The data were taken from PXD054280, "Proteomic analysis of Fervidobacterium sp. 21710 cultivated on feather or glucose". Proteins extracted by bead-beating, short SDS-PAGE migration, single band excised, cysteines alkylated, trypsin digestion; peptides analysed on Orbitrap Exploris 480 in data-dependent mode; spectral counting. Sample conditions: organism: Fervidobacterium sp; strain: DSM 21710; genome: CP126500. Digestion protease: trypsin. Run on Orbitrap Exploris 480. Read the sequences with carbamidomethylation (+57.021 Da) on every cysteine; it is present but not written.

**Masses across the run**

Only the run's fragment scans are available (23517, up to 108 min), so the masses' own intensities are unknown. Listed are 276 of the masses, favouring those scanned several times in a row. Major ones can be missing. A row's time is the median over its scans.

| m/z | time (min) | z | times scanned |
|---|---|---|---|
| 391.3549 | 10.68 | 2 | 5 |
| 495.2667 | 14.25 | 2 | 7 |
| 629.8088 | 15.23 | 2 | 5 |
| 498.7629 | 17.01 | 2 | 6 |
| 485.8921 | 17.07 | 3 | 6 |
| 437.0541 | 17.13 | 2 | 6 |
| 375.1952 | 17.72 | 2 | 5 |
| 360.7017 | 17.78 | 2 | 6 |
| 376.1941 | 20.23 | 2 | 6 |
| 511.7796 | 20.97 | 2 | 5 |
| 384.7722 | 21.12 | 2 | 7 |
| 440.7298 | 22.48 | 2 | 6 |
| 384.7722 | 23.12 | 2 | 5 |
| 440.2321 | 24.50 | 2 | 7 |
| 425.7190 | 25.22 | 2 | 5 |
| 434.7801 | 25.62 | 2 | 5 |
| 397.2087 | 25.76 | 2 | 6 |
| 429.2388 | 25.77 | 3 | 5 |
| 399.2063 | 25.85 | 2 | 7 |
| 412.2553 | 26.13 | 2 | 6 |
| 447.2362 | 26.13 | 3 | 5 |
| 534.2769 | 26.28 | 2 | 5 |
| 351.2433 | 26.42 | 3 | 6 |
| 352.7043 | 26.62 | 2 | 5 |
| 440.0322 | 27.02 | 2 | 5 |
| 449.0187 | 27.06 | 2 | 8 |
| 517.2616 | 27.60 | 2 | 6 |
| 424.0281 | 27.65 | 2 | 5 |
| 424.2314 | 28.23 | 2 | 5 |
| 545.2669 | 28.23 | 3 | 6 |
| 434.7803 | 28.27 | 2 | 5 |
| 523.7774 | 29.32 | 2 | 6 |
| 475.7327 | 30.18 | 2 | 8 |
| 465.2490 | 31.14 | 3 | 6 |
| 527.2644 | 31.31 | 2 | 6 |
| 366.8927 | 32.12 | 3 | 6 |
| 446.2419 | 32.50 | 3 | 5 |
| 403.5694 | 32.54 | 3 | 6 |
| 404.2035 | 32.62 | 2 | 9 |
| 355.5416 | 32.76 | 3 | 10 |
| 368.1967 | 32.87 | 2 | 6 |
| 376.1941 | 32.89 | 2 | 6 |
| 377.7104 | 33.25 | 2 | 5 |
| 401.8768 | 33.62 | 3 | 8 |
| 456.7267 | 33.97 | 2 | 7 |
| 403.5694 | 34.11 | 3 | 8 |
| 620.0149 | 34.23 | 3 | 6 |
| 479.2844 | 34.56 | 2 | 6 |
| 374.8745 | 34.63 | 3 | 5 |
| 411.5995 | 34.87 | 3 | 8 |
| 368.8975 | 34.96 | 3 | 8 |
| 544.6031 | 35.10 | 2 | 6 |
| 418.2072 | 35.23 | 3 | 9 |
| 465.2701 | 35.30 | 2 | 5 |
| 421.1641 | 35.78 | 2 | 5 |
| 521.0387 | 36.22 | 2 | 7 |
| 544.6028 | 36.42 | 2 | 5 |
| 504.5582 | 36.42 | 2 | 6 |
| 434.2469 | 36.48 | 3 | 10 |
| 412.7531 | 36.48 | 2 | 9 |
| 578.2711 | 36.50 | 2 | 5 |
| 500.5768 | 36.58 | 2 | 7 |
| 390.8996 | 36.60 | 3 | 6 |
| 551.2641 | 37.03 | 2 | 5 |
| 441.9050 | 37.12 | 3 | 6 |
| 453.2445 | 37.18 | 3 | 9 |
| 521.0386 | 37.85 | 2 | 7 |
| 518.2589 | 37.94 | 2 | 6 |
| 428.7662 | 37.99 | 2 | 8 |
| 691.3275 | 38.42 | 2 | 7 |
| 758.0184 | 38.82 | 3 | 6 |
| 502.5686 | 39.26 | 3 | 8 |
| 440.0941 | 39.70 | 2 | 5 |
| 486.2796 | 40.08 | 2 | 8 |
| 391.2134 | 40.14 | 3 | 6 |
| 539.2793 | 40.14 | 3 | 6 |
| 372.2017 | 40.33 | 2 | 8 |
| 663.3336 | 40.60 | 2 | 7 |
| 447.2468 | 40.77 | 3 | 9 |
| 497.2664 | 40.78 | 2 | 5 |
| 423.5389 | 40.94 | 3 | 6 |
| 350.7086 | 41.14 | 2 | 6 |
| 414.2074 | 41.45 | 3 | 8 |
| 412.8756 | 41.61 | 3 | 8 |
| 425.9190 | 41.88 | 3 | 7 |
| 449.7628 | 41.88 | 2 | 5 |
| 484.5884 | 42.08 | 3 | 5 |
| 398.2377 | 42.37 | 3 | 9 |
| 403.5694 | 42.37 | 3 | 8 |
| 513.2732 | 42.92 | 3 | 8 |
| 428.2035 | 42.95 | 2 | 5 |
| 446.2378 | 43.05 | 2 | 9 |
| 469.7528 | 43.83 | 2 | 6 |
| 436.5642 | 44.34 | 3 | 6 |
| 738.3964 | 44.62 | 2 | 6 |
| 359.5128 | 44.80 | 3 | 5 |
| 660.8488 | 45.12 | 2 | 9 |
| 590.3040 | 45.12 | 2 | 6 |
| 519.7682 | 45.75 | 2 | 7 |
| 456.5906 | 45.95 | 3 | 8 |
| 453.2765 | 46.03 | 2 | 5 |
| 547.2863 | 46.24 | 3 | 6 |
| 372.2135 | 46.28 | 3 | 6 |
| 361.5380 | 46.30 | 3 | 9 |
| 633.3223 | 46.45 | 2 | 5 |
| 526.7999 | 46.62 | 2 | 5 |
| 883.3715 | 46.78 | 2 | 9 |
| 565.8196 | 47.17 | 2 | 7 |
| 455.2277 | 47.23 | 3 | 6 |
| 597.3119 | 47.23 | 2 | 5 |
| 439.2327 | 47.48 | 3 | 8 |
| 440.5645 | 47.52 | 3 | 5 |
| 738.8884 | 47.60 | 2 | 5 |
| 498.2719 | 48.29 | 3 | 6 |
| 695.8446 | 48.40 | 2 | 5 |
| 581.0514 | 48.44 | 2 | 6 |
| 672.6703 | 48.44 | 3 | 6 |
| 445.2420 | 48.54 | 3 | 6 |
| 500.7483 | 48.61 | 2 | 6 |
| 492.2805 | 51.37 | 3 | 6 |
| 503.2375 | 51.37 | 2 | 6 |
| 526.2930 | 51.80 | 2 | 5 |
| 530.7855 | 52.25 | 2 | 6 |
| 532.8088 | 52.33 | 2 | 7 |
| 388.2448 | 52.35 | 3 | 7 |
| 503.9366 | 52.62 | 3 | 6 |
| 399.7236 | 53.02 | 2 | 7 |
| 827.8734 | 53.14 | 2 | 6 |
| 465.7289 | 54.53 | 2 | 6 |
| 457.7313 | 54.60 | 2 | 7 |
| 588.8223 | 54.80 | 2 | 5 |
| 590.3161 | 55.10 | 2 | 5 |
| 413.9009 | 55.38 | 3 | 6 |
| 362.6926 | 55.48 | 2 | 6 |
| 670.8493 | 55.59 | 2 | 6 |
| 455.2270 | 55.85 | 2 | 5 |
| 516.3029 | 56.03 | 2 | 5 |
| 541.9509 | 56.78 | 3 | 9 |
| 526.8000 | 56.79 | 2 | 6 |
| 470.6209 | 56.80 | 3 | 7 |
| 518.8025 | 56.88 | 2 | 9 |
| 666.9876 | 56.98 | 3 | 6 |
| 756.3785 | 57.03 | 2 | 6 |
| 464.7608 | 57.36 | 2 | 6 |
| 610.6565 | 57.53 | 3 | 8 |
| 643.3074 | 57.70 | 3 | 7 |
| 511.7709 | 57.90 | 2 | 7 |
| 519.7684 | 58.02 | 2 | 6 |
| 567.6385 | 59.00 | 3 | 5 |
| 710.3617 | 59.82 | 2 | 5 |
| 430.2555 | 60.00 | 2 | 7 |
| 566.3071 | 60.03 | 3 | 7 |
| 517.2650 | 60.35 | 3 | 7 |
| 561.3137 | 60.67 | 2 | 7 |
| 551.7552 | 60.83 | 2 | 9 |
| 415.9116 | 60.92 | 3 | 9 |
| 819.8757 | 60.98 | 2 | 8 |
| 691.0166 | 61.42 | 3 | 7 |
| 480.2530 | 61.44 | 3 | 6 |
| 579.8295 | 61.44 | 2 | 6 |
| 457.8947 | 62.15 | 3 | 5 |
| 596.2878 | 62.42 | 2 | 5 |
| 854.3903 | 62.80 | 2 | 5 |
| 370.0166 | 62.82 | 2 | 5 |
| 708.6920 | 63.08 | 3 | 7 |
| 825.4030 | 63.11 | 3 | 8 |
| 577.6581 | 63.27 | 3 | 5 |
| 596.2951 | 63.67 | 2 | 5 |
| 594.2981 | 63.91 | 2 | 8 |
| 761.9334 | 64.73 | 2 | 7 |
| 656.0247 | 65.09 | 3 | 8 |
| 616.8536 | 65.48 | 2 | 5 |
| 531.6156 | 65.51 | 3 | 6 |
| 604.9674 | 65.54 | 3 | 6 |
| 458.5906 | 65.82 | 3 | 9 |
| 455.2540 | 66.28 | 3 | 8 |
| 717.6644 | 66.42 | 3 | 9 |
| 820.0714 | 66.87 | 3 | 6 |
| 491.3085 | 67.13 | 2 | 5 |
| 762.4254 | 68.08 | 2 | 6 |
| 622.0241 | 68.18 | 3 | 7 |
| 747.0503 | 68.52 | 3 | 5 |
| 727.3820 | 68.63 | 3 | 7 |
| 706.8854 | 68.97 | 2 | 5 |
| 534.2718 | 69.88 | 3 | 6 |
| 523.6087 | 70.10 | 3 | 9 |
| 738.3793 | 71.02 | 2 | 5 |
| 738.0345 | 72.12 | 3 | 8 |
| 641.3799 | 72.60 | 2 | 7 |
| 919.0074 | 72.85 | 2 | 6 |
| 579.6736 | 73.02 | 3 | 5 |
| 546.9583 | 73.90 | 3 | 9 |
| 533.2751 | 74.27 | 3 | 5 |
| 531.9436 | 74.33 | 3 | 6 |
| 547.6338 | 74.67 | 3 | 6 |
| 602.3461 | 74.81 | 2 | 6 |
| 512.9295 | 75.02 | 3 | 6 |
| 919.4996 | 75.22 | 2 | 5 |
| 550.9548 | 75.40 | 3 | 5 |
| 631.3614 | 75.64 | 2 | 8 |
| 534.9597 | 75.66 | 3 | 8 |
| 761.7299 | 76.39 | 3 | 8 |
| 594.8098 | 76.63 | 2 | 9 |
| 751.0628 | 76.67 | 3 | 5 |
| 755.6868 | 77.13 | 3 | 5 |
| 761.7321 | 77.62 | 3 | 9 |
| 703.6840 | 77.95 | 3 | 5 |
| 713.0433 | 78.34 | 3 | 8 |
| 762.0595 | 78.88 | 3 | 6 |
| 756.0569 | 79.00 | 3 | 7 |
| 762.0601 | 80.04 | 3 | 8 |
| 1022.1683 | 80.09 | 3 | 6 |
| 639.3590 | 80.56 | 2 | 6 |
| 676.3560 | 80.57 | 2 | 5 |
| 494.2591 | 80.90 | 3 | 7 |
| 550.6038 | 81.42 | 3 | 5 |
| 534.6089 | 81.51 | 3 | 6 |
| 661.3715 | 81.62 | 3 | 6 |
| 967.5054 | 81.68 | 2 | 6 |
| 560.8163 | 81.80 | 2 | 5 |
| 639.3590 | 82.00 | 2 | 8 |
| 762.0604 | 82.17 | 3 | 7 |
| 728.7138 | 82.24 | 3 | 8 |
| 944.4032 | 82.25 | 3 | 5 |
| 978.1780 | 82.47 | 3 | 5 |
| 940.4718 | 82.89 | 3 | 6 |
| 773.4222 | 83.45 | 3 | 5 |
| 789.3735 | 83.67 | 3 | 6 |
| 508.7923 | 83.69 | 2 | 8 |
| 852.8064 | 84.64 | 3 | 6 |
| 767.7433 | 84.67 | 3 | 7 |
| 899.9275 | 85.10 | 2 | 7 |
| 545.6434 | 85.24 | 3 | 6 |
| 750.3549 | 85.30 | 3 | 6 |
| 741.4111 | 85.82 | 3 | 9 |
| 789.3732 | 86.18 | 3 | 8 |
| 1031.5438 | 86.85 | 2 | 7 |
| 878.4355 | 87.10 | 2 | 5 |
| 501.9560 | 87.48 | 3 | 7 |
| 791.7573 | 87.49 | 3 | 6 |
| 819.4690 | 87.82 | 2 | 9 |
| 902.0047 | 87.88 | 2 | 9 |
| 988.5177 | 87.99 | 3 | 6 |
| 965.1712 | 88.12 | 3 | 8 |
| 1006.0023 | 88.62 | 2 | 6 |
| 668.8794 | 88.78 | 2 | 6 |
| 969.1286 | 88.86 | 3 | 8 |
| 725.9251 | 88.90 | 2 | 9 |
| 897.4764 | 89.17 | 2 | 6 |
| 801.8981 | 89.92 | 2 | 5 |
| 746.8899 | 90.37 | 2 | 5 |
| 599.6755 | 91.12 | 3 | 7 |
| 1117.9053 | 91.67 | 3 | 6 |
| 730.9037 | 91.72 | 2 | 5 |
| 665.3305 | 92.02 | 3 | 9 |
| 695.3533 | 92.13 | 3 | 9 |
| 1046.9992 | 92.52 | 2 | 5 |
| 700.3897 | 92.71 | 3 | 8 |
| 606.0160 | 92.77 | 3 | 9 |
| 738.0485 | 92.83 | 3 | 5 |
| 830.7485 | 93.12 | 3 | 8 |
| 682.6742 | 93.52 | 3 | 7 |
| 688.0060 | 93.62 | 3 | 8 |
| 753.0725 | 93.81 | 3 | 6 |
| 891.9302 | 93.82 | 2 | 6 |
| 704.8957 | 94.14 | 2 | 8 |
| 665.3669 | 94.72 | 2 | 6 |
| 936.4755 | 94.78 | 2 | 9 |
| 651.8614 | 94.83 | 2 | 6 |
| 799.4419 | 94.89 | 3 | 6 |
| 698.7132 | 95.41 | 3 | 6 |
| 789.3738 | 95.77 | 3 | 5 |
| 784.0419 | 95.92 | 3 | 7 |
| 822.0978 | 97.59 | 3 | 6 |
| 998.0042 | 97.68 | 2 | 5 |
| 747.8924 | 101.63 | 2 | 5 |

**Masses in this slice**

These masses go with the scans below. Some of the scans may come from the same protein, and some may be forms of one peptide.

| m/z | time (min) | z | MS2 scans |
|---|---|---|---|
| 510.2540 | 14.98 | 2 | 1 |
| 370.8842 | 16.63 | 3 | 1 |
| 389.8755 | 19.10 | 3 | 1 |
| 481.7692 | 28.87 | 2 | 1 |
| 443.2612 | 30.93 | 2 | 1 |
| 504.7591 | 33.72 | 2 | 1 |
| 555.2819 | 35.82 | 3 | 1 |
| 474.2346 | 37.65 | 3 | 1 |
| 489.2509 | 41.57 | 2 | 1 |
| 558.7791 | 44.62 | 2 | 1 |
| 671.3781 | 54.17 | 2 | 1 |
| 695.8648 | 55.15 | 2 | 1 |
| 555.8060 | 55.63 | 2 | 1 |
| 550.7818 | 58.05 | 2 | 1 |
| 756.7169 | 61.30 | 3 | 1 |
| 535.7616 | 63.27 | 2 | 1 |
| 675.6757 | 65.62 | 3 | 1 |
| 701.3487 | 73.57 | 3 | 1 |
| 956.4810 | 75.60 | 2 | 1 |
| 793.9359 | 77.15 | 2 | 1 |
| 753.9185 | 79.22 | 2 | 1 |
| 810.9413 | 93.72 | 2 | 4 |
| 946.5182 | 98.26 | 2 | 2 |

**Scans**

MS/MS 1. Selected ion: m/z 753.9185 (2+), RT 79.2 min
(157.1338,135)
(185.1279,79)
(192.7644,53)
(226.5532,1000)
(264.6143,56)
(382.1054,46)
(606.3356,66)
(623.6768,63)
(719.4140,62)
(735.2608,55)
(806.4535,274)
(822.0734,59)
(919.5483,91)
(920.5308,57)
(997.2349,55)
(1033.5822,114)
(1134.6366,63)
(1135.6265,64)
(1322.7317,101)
Possible sequences:
1. ALSTTNLSLNFGIR: confident, 99%
Protein: POTRA domain-containing protein (ENU12_08425, A0A7V4CP57, Fervidobacterium pennivorans)
Assigned peaks:
157.1338 → a2
185.1279 → b2
606.3356 → y5
719.4140 → y6
806.4535 → y7
919.5483 → y8
1033.5822 → y9
1134.6366 → y10
1322.7317 → y12

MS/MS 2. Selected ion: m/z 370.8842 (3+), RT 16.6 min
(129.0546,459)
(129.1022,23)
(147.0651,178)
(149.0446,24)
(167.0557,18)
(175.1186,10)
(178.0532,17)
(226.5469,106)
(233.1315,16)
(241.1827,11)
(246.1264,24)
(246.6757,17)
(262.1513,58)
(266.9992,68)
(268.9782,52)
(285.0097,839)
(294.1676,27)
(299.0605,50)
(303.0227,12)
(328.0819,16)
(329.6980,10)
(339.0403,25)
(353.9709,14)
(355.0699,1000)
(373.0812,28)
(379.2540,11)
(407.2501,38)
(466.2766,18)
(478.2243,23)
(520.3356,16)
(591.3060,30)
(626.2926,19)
Possible sequences:
1. RHIIITDSR: fairly confident, 90%
Protein: Xaa-Pro dipeptidase (JM64_03340, A0A172T298, Fervidobacterium pennivorans)
Assigned peaks:
175.1186 → y1
262.1513 → y2
294.1676 → b2
379.2540 → a3
407.2501 → b3
478.2243 → y4
520.3356 → b4
591.3060 → y5

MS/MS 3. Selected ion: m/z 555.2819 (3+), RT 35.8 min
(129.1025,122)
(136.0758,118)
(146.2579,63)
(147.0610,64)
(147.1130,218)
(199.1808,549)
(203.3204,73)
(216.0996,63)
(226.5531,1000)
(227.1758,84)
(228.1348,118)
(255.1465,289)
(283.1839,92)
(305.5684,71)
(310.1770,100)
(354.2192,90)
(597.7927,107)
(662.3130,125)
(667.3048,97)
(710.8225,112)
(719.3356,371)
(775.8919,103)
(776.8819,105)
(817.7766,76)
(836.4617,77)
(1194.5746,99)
Possible sequences:
1. LLNENDEEQRLYK: confident, 99%
Protein: Uncharacterized protein (JM64_09450, A0A172T574, Fervidobacterium pennivorans)
Assigned peaks:
129.1025 → y1-H2O
136.0758 → Y immonium
147.1130 → y1
199.1808 → a2
227.1758 → b2
228.1348 → int. LN
310.1770 → y2
597.7927 → y9++
662.3130 → y10++
710.8225 → y11-NH3++
719.3356 → y11++
836.4617 → y6
1194.5746 → y9

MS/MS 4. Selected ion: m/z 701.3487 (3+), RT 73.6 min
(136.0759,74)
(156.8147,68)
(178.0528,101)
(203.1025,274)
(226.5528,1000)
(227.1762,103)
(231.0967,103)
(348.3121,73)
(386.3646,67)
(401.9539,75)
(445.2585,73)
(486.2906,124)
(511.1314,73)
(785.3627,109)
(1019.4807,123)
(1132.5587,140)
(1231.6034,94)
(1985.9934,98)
Possible sequences:
1. TEQGDLNLVLYAGHGDFPR: fairly confident, 90%
Protein: 2-oxoacid:ferredoxin oxidoreductase subunit alpha (JM64_05070, A0A172T391, Fervidobacterium pennivorans)
Assigned peaks:
136.0759 → Y immonium
203.1025 → a2
231.0967 → b2
785.3627 → y7
1019.4807 → y9
1132.5587 → y10
1231.6034 → y11

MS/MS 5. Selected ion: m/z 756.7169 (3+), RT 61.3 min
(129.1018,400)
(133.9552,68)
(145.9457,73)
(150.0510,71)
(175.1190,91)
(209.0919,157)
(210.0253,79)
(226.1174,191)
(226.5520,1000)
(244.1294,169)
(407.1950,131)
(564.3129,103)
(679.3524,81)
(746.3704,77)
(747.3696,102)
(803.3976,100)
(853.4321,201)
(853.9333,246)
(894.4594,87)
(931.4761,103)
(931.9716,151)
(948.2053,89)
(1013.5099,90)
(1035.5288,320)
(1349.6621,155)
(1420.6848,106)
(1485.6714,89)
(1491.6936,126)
Possible sequences:
1. DKYGVTIAAGQEPMKDEIFR: confident, 99%
Protein: Alanine--glyoxylate aminotransferase family protein (ENT78_00720, A0A7V4KBD8, Fervidobacterium pennivorans)
Assigned peaks:
175.1190 → y1
226.1174 → b2-H2O
244.1294 → b2
407.1950 → b3
564.3129 → y4
746.3704 → y13++
853.4321 → y15++
853.9333 → y15++ isotope
894.4594 → y16-NH3++
931.4761 → y17++
931.9716 → y17++ isotope
1035.5288 → y8
1349.6621 → y11
1420.6848 → y12

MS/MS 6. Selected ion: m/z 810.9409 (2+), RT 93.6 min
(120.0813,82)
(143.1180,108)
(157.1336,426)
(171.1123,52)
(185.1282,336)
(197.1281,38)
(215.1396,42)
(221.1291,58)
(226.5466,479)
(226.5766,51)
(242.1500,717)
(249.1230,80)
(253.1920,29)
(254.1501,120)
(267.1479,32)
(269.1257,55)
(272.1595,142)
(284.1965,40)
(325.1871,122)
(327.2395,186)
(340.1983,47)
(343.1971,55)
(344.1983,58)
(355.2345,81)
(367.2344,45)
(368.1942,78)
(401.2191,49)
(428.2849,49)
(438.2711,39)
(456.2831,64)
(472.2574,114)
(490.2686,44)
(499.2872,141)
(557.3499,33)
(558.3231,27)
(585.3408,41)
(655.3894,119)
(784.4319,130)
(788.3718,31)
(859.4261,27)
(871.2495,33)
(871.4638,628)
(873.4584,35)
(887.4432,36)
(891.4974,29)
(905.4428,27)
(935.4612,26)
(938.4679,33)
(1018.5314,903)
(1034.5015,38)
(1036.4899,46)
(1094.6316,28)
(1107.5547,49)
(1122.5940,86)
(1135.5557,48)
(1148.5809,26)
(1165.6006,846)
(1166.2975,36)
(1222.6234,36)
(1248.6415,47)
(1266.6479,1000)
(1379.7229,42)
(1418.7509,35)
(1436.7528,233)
Possible sequences:
1. ALGLTFFSERPGNVL: confident, 99%
Protein: Alanine--glyoxylate aminotransferase family protein (ENT78_00720, A0A7V4KBD8, Fervidobacterium pennivorans)
Assigned peaks:
120.0813 → F immonium
143.1180 → int. LG-CO
157.1336 → a2
171.1123 → int. LG
185.1282 → b2
197.1281 → int. LT-H2O
215.1396 → int. LT
221.1291 → int. TF-CO
242.1500 → b3
249.1230 → int. TF
254.1501 → int. GLT-H2O
269.1257 → int. PGN
272.1595 → int. GLT
284.1965 → int. LGL
327.2395 → a4
355.2345 → b4
368.1942 → int. PGNV
428.2849 → a5
438.2711 → b5-H2O
456.2831 → b5
499.2872 → y5
585.3408 → b6-H2O
655.3894 → y6
784.4319 → y7
871.4638 → y8
1018.5314 → y9
1122.5940 → b10
1148.5809 → y10-NH3
1165.6006 → y10
1248.6415 → y11-H2O
1266.6479 → y11
1379.7229 → y12
1418.7509 → y13-H2O
1436.7528 → y13

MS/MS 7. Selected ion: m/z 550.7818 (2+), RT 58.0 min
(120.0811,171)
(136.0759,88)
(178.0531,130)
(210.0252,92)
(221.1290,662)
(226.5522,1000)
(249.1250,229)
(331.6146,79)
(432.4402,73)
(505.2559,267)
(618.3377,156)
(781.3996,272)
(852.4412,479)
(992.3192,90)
Possible sequences:
1. TFAYIAAGMR: fairly confident, 90%
Protein: Uncharacterized protein (JM64_09450, A0A172T574, Fervidobacterium pennivorans)
Assigned peaks:
120.0811 → F immonium
136.0759 → Y immonium
221.1290 → a2
249.1250 → b2
505.2559 → y5
618.3377 → y6
781.3996 → y7
852.4412 → y8

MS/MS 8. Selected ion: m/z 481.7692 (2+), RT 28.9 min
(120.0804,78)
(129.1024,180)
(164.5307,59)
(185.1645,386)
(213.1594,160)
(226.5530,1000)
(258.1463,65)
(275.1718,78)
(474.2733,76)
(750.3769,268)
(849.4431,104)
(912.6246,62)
Possible sequences:
1. IVFEAQQK: confident, 99%
Protein: Xaa-Pro dipeptidase (JM64_03340, A0A172T298, Fervidobacterium pennivorans)
Assigned peaks:
120.0804 → F immonium
129.1024 → y1-H2O
185.1645 → a2
213.1594 → b2
258.1463 → y2-NH3
275.1718 → y2
474.2733 → y4
750.3769 → y6
849.4431 → y7

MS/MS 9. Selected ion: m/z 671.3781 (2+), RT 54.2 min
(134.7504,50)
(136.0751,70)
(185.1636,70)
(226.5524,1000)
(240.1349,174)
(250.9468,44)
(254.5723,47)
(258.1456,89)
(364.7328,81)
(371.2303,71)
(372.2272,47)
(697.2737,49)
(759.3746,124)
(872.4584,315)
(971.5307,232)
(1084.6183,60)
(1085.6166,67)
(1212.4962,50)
Possible sequences:
1. GTVLVLNNNEIR: fairly confident, 90%
Protein: POTRA domain-containing protein (ENU12_08425, A0A7V4CP57, Fervidobacterium pennivorans)
Assigned peaks:
240.1349 → b3-H2O
258.1456 → b3
371.2303 → b4
759.3746 → y6
872.4584 → y7
971.5307 → y8
1084.6183 → y9
1085.6166 → y9 isotope

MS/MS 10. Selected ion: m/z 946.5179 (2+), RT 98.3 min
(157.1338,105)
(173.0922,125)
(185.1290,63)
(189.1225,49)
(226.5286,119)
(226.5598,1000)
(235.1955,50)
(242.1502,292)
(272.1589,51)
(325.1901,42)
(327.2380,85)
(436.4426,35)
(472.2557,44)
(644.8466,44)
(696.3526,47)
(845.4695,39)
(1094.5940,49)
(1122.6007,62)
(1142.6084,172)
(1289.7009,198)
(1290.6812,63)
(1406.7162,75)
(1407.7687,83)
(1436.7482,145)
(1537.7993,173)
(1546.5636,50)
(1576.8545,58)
Compared with scan 6, this peptide measures about 271.15 Da heavier. Recurring here: scan 6's b2, b3 and b10. Shifted by that mass: scan 6's y8 to 1142.6084 (y11 here), y9 to 1289.7009 (y12 here), y10 to 1436.7482 (y13 here), y11 to 1537.7993 (y14 here).
Possible sequences:
1. ALGLTFFSERPGNVLTAV: fairly confident, 90%
Protein: Alanine--glyoxylate aminotransferase family protein (ENT78_00720, A0A7V4KBD8, Fervidobacterium pennivorans)
Assigned peaks:
157.1338 → a2
185.1290 → b2
189.1225 → y2
242.1502 → b3
272.1589 → y3-H2O
1094.5940 → a10
1122.6007 → b10
1142.6084 → y11
1289.7009 → y12
1436.7482 → y13
1537.7993 → y14

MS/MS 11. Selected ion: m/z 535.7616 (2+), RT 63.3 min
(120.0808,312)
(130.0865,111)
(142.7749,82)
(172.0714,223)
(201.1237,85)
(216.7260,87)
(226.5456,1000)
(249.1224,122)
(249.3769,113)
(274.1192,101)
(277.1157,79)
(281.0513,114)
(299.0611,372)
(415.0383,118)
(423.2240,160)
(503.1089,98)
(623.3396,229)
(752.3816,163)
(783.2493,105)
Possible sequences:
1. GNFESIFEK: confident, 99%
Protein: Galactokinase (ENT78_05240, A0A7V4KCZ1, Fervidobacterium pennivorans)
Assigned peaks:
120.0808 → F immonium
130.0865 → y1-NH3
172.0714 → b2
423.2240 → y3
623.3396 → y5
752.3816 → y6

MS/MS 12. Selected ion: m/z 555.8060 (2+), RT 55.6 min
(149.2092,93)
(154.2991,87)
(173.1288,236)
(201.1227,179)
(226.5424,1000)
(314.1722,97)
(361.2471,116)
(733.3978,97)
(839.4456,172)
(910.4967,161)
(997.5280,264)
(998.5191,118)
Possible sequences:
1. ISASIYDTLK: fairly confident, 90%
Protein: Xaa-Pro dipeptidase (JM64_03340, A0A172T298, Fervidobacterium pennivorans)
Assigned peaks:
173.1288 → a2
201.1227 → b2
361.2471 → y3
839.4456 → y7
910.4967 → y8
997.5280 → y9

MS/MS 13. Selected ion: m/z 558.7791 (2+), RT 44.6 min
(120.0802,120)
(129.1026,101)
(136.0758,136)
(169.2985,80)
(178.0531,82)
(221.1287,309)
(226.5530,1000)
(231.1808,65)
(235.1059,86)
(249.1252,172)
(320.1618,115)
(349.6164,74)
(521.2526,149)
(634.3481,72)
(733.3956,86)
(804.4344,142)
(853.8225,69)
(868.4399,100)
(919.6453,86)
Against scan 7, the neutral mass is about 15.99 Da heavier. Shared peaks include scan 7's b2. Moved by the same mass: scan 7's y5 to 521.2526, y8 to 868.4399.
Possible sequences:
1. TFAYIAAGM(ox)R: fairly confident, 90%
Protein: Uncharacterized protein (JM64_09450, A0A172T574, Fervidobacterium pennivorans)
Assigned peaks:
120.0802 → F immonium
136.0758 → Y immonium
221.1287 → a2
249.1252 → b2
320.1618 → b3
521.2526 → y5
733.3956 → y7-CH4SO
804.4344 → y8-CH4SO
868.4399 → y8

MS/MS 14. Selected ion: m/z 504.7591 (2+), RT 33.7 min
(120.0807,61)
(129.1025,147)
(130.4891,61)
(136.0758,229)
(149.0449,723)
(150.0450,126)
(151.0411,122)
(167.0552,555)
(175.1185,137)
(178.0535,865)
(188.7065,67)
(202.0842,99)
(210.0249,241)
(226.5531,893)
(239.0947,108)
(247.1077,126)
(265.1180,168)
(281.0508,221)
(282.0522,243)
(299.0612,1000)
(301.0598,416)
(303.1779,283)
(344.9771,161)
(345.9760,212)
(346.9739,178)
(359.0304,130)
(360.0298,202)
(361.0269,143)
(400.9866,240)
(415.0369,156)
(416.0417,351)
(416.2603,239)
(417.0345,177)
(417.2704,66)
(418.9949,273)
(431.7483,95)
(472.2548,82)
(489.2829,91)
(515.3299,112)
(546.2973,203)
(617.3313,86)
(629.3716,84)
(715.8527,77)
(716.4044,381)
Possible sequences:
1. EYSNVLGAR: confident, 99%
Protein: Galactokinase (ENT78_05240, A0A7V4KCZ1, Fervidobacterium pennivorans)
Assigned peaks:
136.0758 → Y immonium
175.1185 → y1
265.1180 → a2
303.1779 → y3
416.2603 → y4
515.3299 → y5
629.3716 → y6
716.4044 → y7

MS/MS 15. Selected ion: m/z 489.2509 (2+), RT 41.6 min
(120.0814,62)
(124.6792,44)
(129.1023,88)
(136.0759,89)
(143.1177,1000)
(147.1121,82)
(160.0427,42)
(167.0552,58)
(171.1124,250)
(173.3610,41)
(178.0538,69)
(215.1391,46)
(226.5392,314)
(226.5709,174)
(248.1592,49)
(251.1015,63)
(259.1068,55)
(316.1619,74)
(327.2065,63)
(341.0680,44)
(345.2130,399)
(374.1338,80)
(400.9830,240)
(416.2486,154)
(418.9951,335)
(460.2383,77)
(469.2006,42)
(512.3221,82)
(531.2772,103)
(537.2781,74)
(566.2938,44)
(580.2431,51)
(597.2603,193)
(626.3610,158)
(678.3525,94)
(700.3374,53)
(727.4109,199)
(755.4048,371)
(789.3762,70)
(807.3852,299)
Possible sequences:
1. GIEFDAPTK: confident, 99%
Protein: Galactokinase (ENT78_05240, A0A7V4KCZ1, Fervidobacterium pennivorans)
Assigned peaks:
120.0814 → F immonium
129.1023 → y1-H2O
143.1177 → a2
147.1121 → y1
171.1124 → b2
248.1592 → y2
327.2065 → y3-H2O
345.2130 → y3
416.2486 → y4
531.2772 → y5
678.3525 → y6
789.3762 → y7-H2O
807.3852 → y7

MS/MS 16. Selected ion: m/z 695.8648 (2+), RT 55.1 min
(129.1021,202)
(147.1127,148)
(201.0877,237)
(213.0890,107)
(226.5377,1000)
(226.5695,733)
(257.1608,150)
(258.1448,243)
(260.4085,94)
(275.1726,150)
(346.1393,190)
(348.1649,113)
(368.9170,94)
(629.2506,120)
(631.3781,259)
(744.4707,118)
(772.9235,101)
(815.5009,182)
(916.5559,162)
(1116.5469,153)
Possible sequences:
1. (pyro)-QYAETALKLDQK: confident, 99%
Protein: Uncharacterized protein (JM64_09450, A0A172T574, Fervidobacterium pennivorans)
Assigned peaks:
129.1021 → y1-H2O
147.1127 → y1
257.1608 → y2-H2O
258.1448 → y2-NH3
275.1726 → y2
346.1393 → b3
629.2506 → b6-H2O
631.3781 → y5
744.4707 → y6
815.5009 → y7
916.5559 → y8
1116.5469 → b10

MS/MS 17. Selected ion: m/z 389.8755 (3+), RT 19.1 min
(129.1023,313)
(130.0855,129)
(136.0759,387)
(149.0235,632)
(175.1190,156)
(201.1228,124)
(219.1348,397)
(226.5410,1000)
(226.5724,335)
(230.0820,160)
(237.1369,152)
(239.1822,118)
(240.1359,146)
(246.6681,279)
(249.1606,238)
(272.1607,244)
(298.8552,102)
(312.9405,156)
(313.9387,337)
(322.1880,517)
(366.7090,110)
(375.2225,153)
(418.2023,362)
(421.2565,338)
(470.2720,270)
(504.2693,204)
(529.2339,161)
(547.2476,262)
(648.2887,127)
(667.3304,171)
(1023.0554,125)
Possible sequences:
1. ALHVVTENER: confident, 99%
Protein: Galactokinase (ENT78_05240, A0A7V4KCZ1, Fervidobacterium pennivorans)
Assigned peaks:
175.1190 → y1
322.1880 → b3
366.7090 → b7-H2O++
418.2023 → y3
421.2565 → b4
529.2339 → y4-H2O
547.2476 → y4
648.2887 → y5

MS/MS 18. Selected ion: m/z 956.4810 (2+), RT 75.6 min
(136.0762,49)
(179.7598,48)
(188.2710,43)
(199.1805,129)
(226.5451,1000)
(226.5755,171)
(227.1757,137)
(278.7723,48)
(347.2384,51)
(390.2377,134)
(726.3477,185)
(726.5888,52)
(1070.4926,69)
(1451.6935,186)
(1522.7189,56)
Possible sequences:
1. IIYAPGNLCEAYELSAK: fairly confident, 90%
Protein: 2-oxoacid:ferredoxin oxidoreductase subunit alpha (JM64_05070, A0A172T391, Fervidobacterium pennivorans)
Assigned peaks:
136.0762 → Y immonium
199.1805 → a2
227.1757 → b2
390.2377 → b3
726.3477 → y13++
1070.4926 → y9
1451.6935 → y13
1522.7189 → y14

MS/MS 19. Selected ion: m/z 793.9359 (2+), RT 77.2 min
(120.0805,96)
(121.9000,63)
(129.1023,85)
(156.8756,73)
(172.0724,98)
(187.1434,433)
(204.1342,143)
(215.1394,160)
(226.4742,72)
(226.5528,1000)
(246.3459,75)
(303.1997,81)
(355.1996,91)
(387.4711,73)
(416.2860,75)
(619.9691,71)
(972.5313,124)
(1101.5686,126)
Possible sequences:
1. TLSALEDDNLVLVGK: fairly confident, 90%
Protein: Galactokinase (ENT78_05240, A0A7V4KCZ1, Fervidobacterium pennivorans)
Assigned peaks:
129.1023 → y1-H2O
187.1434 → a2
204.1342 → y2
215.1394 → b2
303.1997 → y3
355.1996 → b4-H2O
416.2860 → y4
972.5313 → y9
1101.5686 → y10

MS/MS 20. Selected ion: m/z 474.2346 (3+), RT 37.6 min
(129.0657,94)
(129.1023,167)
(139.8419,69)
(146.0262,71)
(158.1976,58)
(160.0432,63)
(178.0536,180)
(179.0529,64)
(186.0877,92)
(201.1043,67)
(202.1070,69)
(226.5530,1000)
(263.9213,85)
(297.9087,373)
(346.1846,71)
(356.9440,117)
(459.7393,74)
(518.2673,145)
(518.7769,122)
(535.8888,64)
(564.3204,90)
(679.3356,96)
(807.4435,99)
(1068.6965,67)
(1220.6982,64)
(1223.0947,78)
Possible sequences:
1. AGQEPMKDEIFR: fairly confident, 90%
Protein: Alanine--glyoxylate aminotransferase family protein (ENT78_00720, A0A7V4KBD8, Fervidobacterium pennivorans)
Assigned peaks:
129.0657 → b2
518.2673 → y8++
564.3204 → y4
679.3356 → y5
807.4435 → y6

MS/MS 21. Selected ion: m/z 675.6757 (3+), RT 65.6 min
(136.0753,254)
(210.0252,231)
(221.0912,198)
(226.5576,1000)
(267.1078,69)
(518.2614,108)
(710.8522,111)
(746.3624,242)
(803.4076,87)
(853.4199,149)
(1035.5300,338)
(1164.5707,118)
Against scan 5, this peptide measures about 243.12 Da lighter. Shared peaks include scan 5's y8, y13++ and y15++.
Possible sequences:
1. YGVTIAAGQEPMKDEIFR: fairly confident, 90%
Protein: Alanine--glyoxylate aminotransferase family protein (ENT78_00720, A0A7V4KBD8, Fervidobacterium pennivorans)
Assigned peaks:
136.0753 → Y immonium
221.0912 → b2
518.2614 → y8++
710.8522 → y12++
746.3624 → y13++
853.4199 → y15++
1035.5300 → y8
1164.5707 → y9

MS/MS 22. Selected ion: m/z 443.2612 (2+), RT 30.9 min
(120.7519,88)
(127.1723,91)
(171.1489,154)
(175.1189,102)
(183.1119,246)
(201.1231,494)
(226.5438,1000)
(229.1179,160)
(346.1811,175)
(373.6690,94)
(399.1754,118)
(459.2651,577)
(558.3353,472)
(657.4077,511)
Possible sequences:
1. EVVVLNGR: confident, 99%
Protein: Purine nucleoside phosphorylase (ENT78_10455, A0A7V4KFE5, Fervidobacterium pennivorans)
Assigned peaks:
175.1189 → y1
201.1231 → a2
229.1179 → b2
346.1811 → y3
459.2651 → y4
558.3353 → y5
657.4077 → y6

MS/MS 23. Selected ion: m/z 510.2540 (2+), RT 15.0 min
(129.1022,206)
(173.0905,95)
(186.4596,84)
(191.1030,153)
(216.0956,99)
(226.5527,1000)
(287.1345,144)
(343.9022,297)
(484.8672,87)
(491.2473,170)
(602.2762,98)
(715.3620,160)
Possible sequences:
1. KSEEQLNTA: fairly confident, 90%
Protein: Uncharacterized protein (JM64_09450, A0A172T574, Fervidobacterium pennivorans)
Assigned peaks:
173.0905 → y2-H2O
191.1030 → y2
287.1345 → y3-H2O
602.2762 → b5
715.3620 → b6

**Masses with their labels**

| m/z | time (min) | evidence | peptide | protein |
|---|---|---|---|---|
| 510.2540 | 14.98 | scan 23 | KSEEQLNTA | Uncharacterized protein (A0A172T574) |
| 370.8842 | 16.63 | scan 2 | RHIIITDSR | Xaa-Pro dipeptidase (A0A172T298) |
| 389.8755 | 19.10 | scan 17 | ALHVVTENER | Galactokinase (A0A7V4KCZ1) |
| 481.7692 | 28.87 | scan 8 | IVFEAQQK | Xaa-Pro dipeptidase (A0A172T298) |
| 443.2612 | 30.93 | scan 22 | EVVVLNGR | Purine nucleoside phosphorylase (A0A7V4KFE5) |
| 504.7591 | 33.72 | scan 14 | EYSNVLGAR | Galactokinase (A0A7V4KCZ1) |
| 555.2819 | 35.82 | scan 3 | LLNENDEEQRLYK | Uncharacterized protein (A0A172T574) |
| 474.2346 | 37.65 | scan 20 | AGQEPMKDEIFR | Alanine--glyoxylate aminotransferase family protein (A0A7V4KBD8) |
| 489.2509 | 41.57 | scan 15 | GIEFDAPTK | Galactokinase (A0A7V4KCZ1) |
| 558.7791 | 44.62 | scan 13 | TFAYIAAGM(ox)R | Uncharacterized protein (A0A172T574) |
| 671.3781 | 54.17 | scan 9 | GTVLVLNNNEIR | POTRA domain-containing protein (A0A7V4CP57) |
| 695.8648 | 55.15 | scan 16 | (pyro)-QYAETALKLDQK | Uncharacterized protein (A0A172T574) |
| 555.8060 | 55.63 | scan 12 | ISASIYDTLK | Xaa-Pro dipeptidase (A0A172T298) |
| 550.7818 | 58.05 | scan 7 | TFAYIAAGMR | Uncharacterized protein (A0A172T574) |
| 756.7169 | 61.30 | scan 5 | DKYGVTIAAGQEPMKDEIFR | Alanine--glyoxylate aminotransferase family protein (A0A7V4KBD8) |
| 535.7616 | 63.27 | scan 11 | GNFESIFEK | Galactokinase (A0A7V4KCZ1) |
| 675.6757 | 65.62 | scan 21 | YGVTIAAGQEPMKDEIFR | Alanine--glyoxylate aminotransferase family protein (A0A7V4KBD8) |
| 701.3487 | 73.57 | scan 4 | TEQGDLNLVLYAGHGDFPR | 2-oxoacid:ferredoxin oxidoreductase subunit alpha (A0A172T391) |
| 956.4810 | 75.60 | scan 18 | IIYAPGNLCEAYELSAK | 2-oxoacid:ferredoxin oxidoreductase subunit alpha (A0A172T391) |
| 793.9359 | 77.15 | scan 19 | TLSALEDDNLVLVGK | Galactokinase (A0A7V4KCZ1) |
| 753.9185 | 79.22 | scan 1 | ALSTTNLSLNFGIR | POTRA domain-containing protein (A0A7V4CP57) |
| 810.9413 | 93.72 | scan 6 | ALGLTFFSERPGNVL | Alanine--glyoxylate aminotransferase family protein (A0A7V4KBD8) |
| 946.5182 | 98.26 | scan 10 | ALGLTFFSERPGNVLTAV | Alanine--glyoxylate aminotransferase family protein (A0A7V4KBD8) |

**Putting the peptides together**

- Scans 1 and 9: 2 peptides of POTRA domain-containing protein (ENU12_08425, A0A7V4CP57, Fervidobacterium pennivorans). These scans cover residues 479-492 and 653-664 of its 736 residues.
- Scans 2, 8 and 12: 3 peptides of Xaa-Pro dipeptidase (JM64_03340, A0A172T298, Fervidobacterium pennivorans). These scans cover residues 55-63, 108-117 and 254-261 of its 364 residues.
- Scans 3, 7, 13, 16 and 23: 4 peptides of Uncharacterized protein (JM64_09450, A0A172T574, Fervidobacterium pennivorans). These scans cover residues 95-106, 147-169 and 182-190 of its 252 residues.
- Scans 4 and 18: 2 peptides of 2-oxoacid:ferredoxin oxidoreductase subunit alpha (JM64_05070, A0A172T391, Fervidobacterium pennivorans). These scans cover residues 306-341 of its 560 residues.
- Scans 5, 6, 10, 20 and 21: 5 peptides of Alanine--glyoxylate aminotransferase family protein (ENT78_00720, A0A7V4KBD8, Fervidobacterium pennivorans). These scans cover residues 278-295 and 312-331 of its 380 residues.
- Scans 11, 14, 15, 17 and 19: 5 peptides of Galactokinase (ENT78_05240, A0A7V4KCZ1, Fervidobacterium pennivorans). These scans cover residues 57-65, 240-249, 253-267, 296-304 and 320-328 of its 356 residues.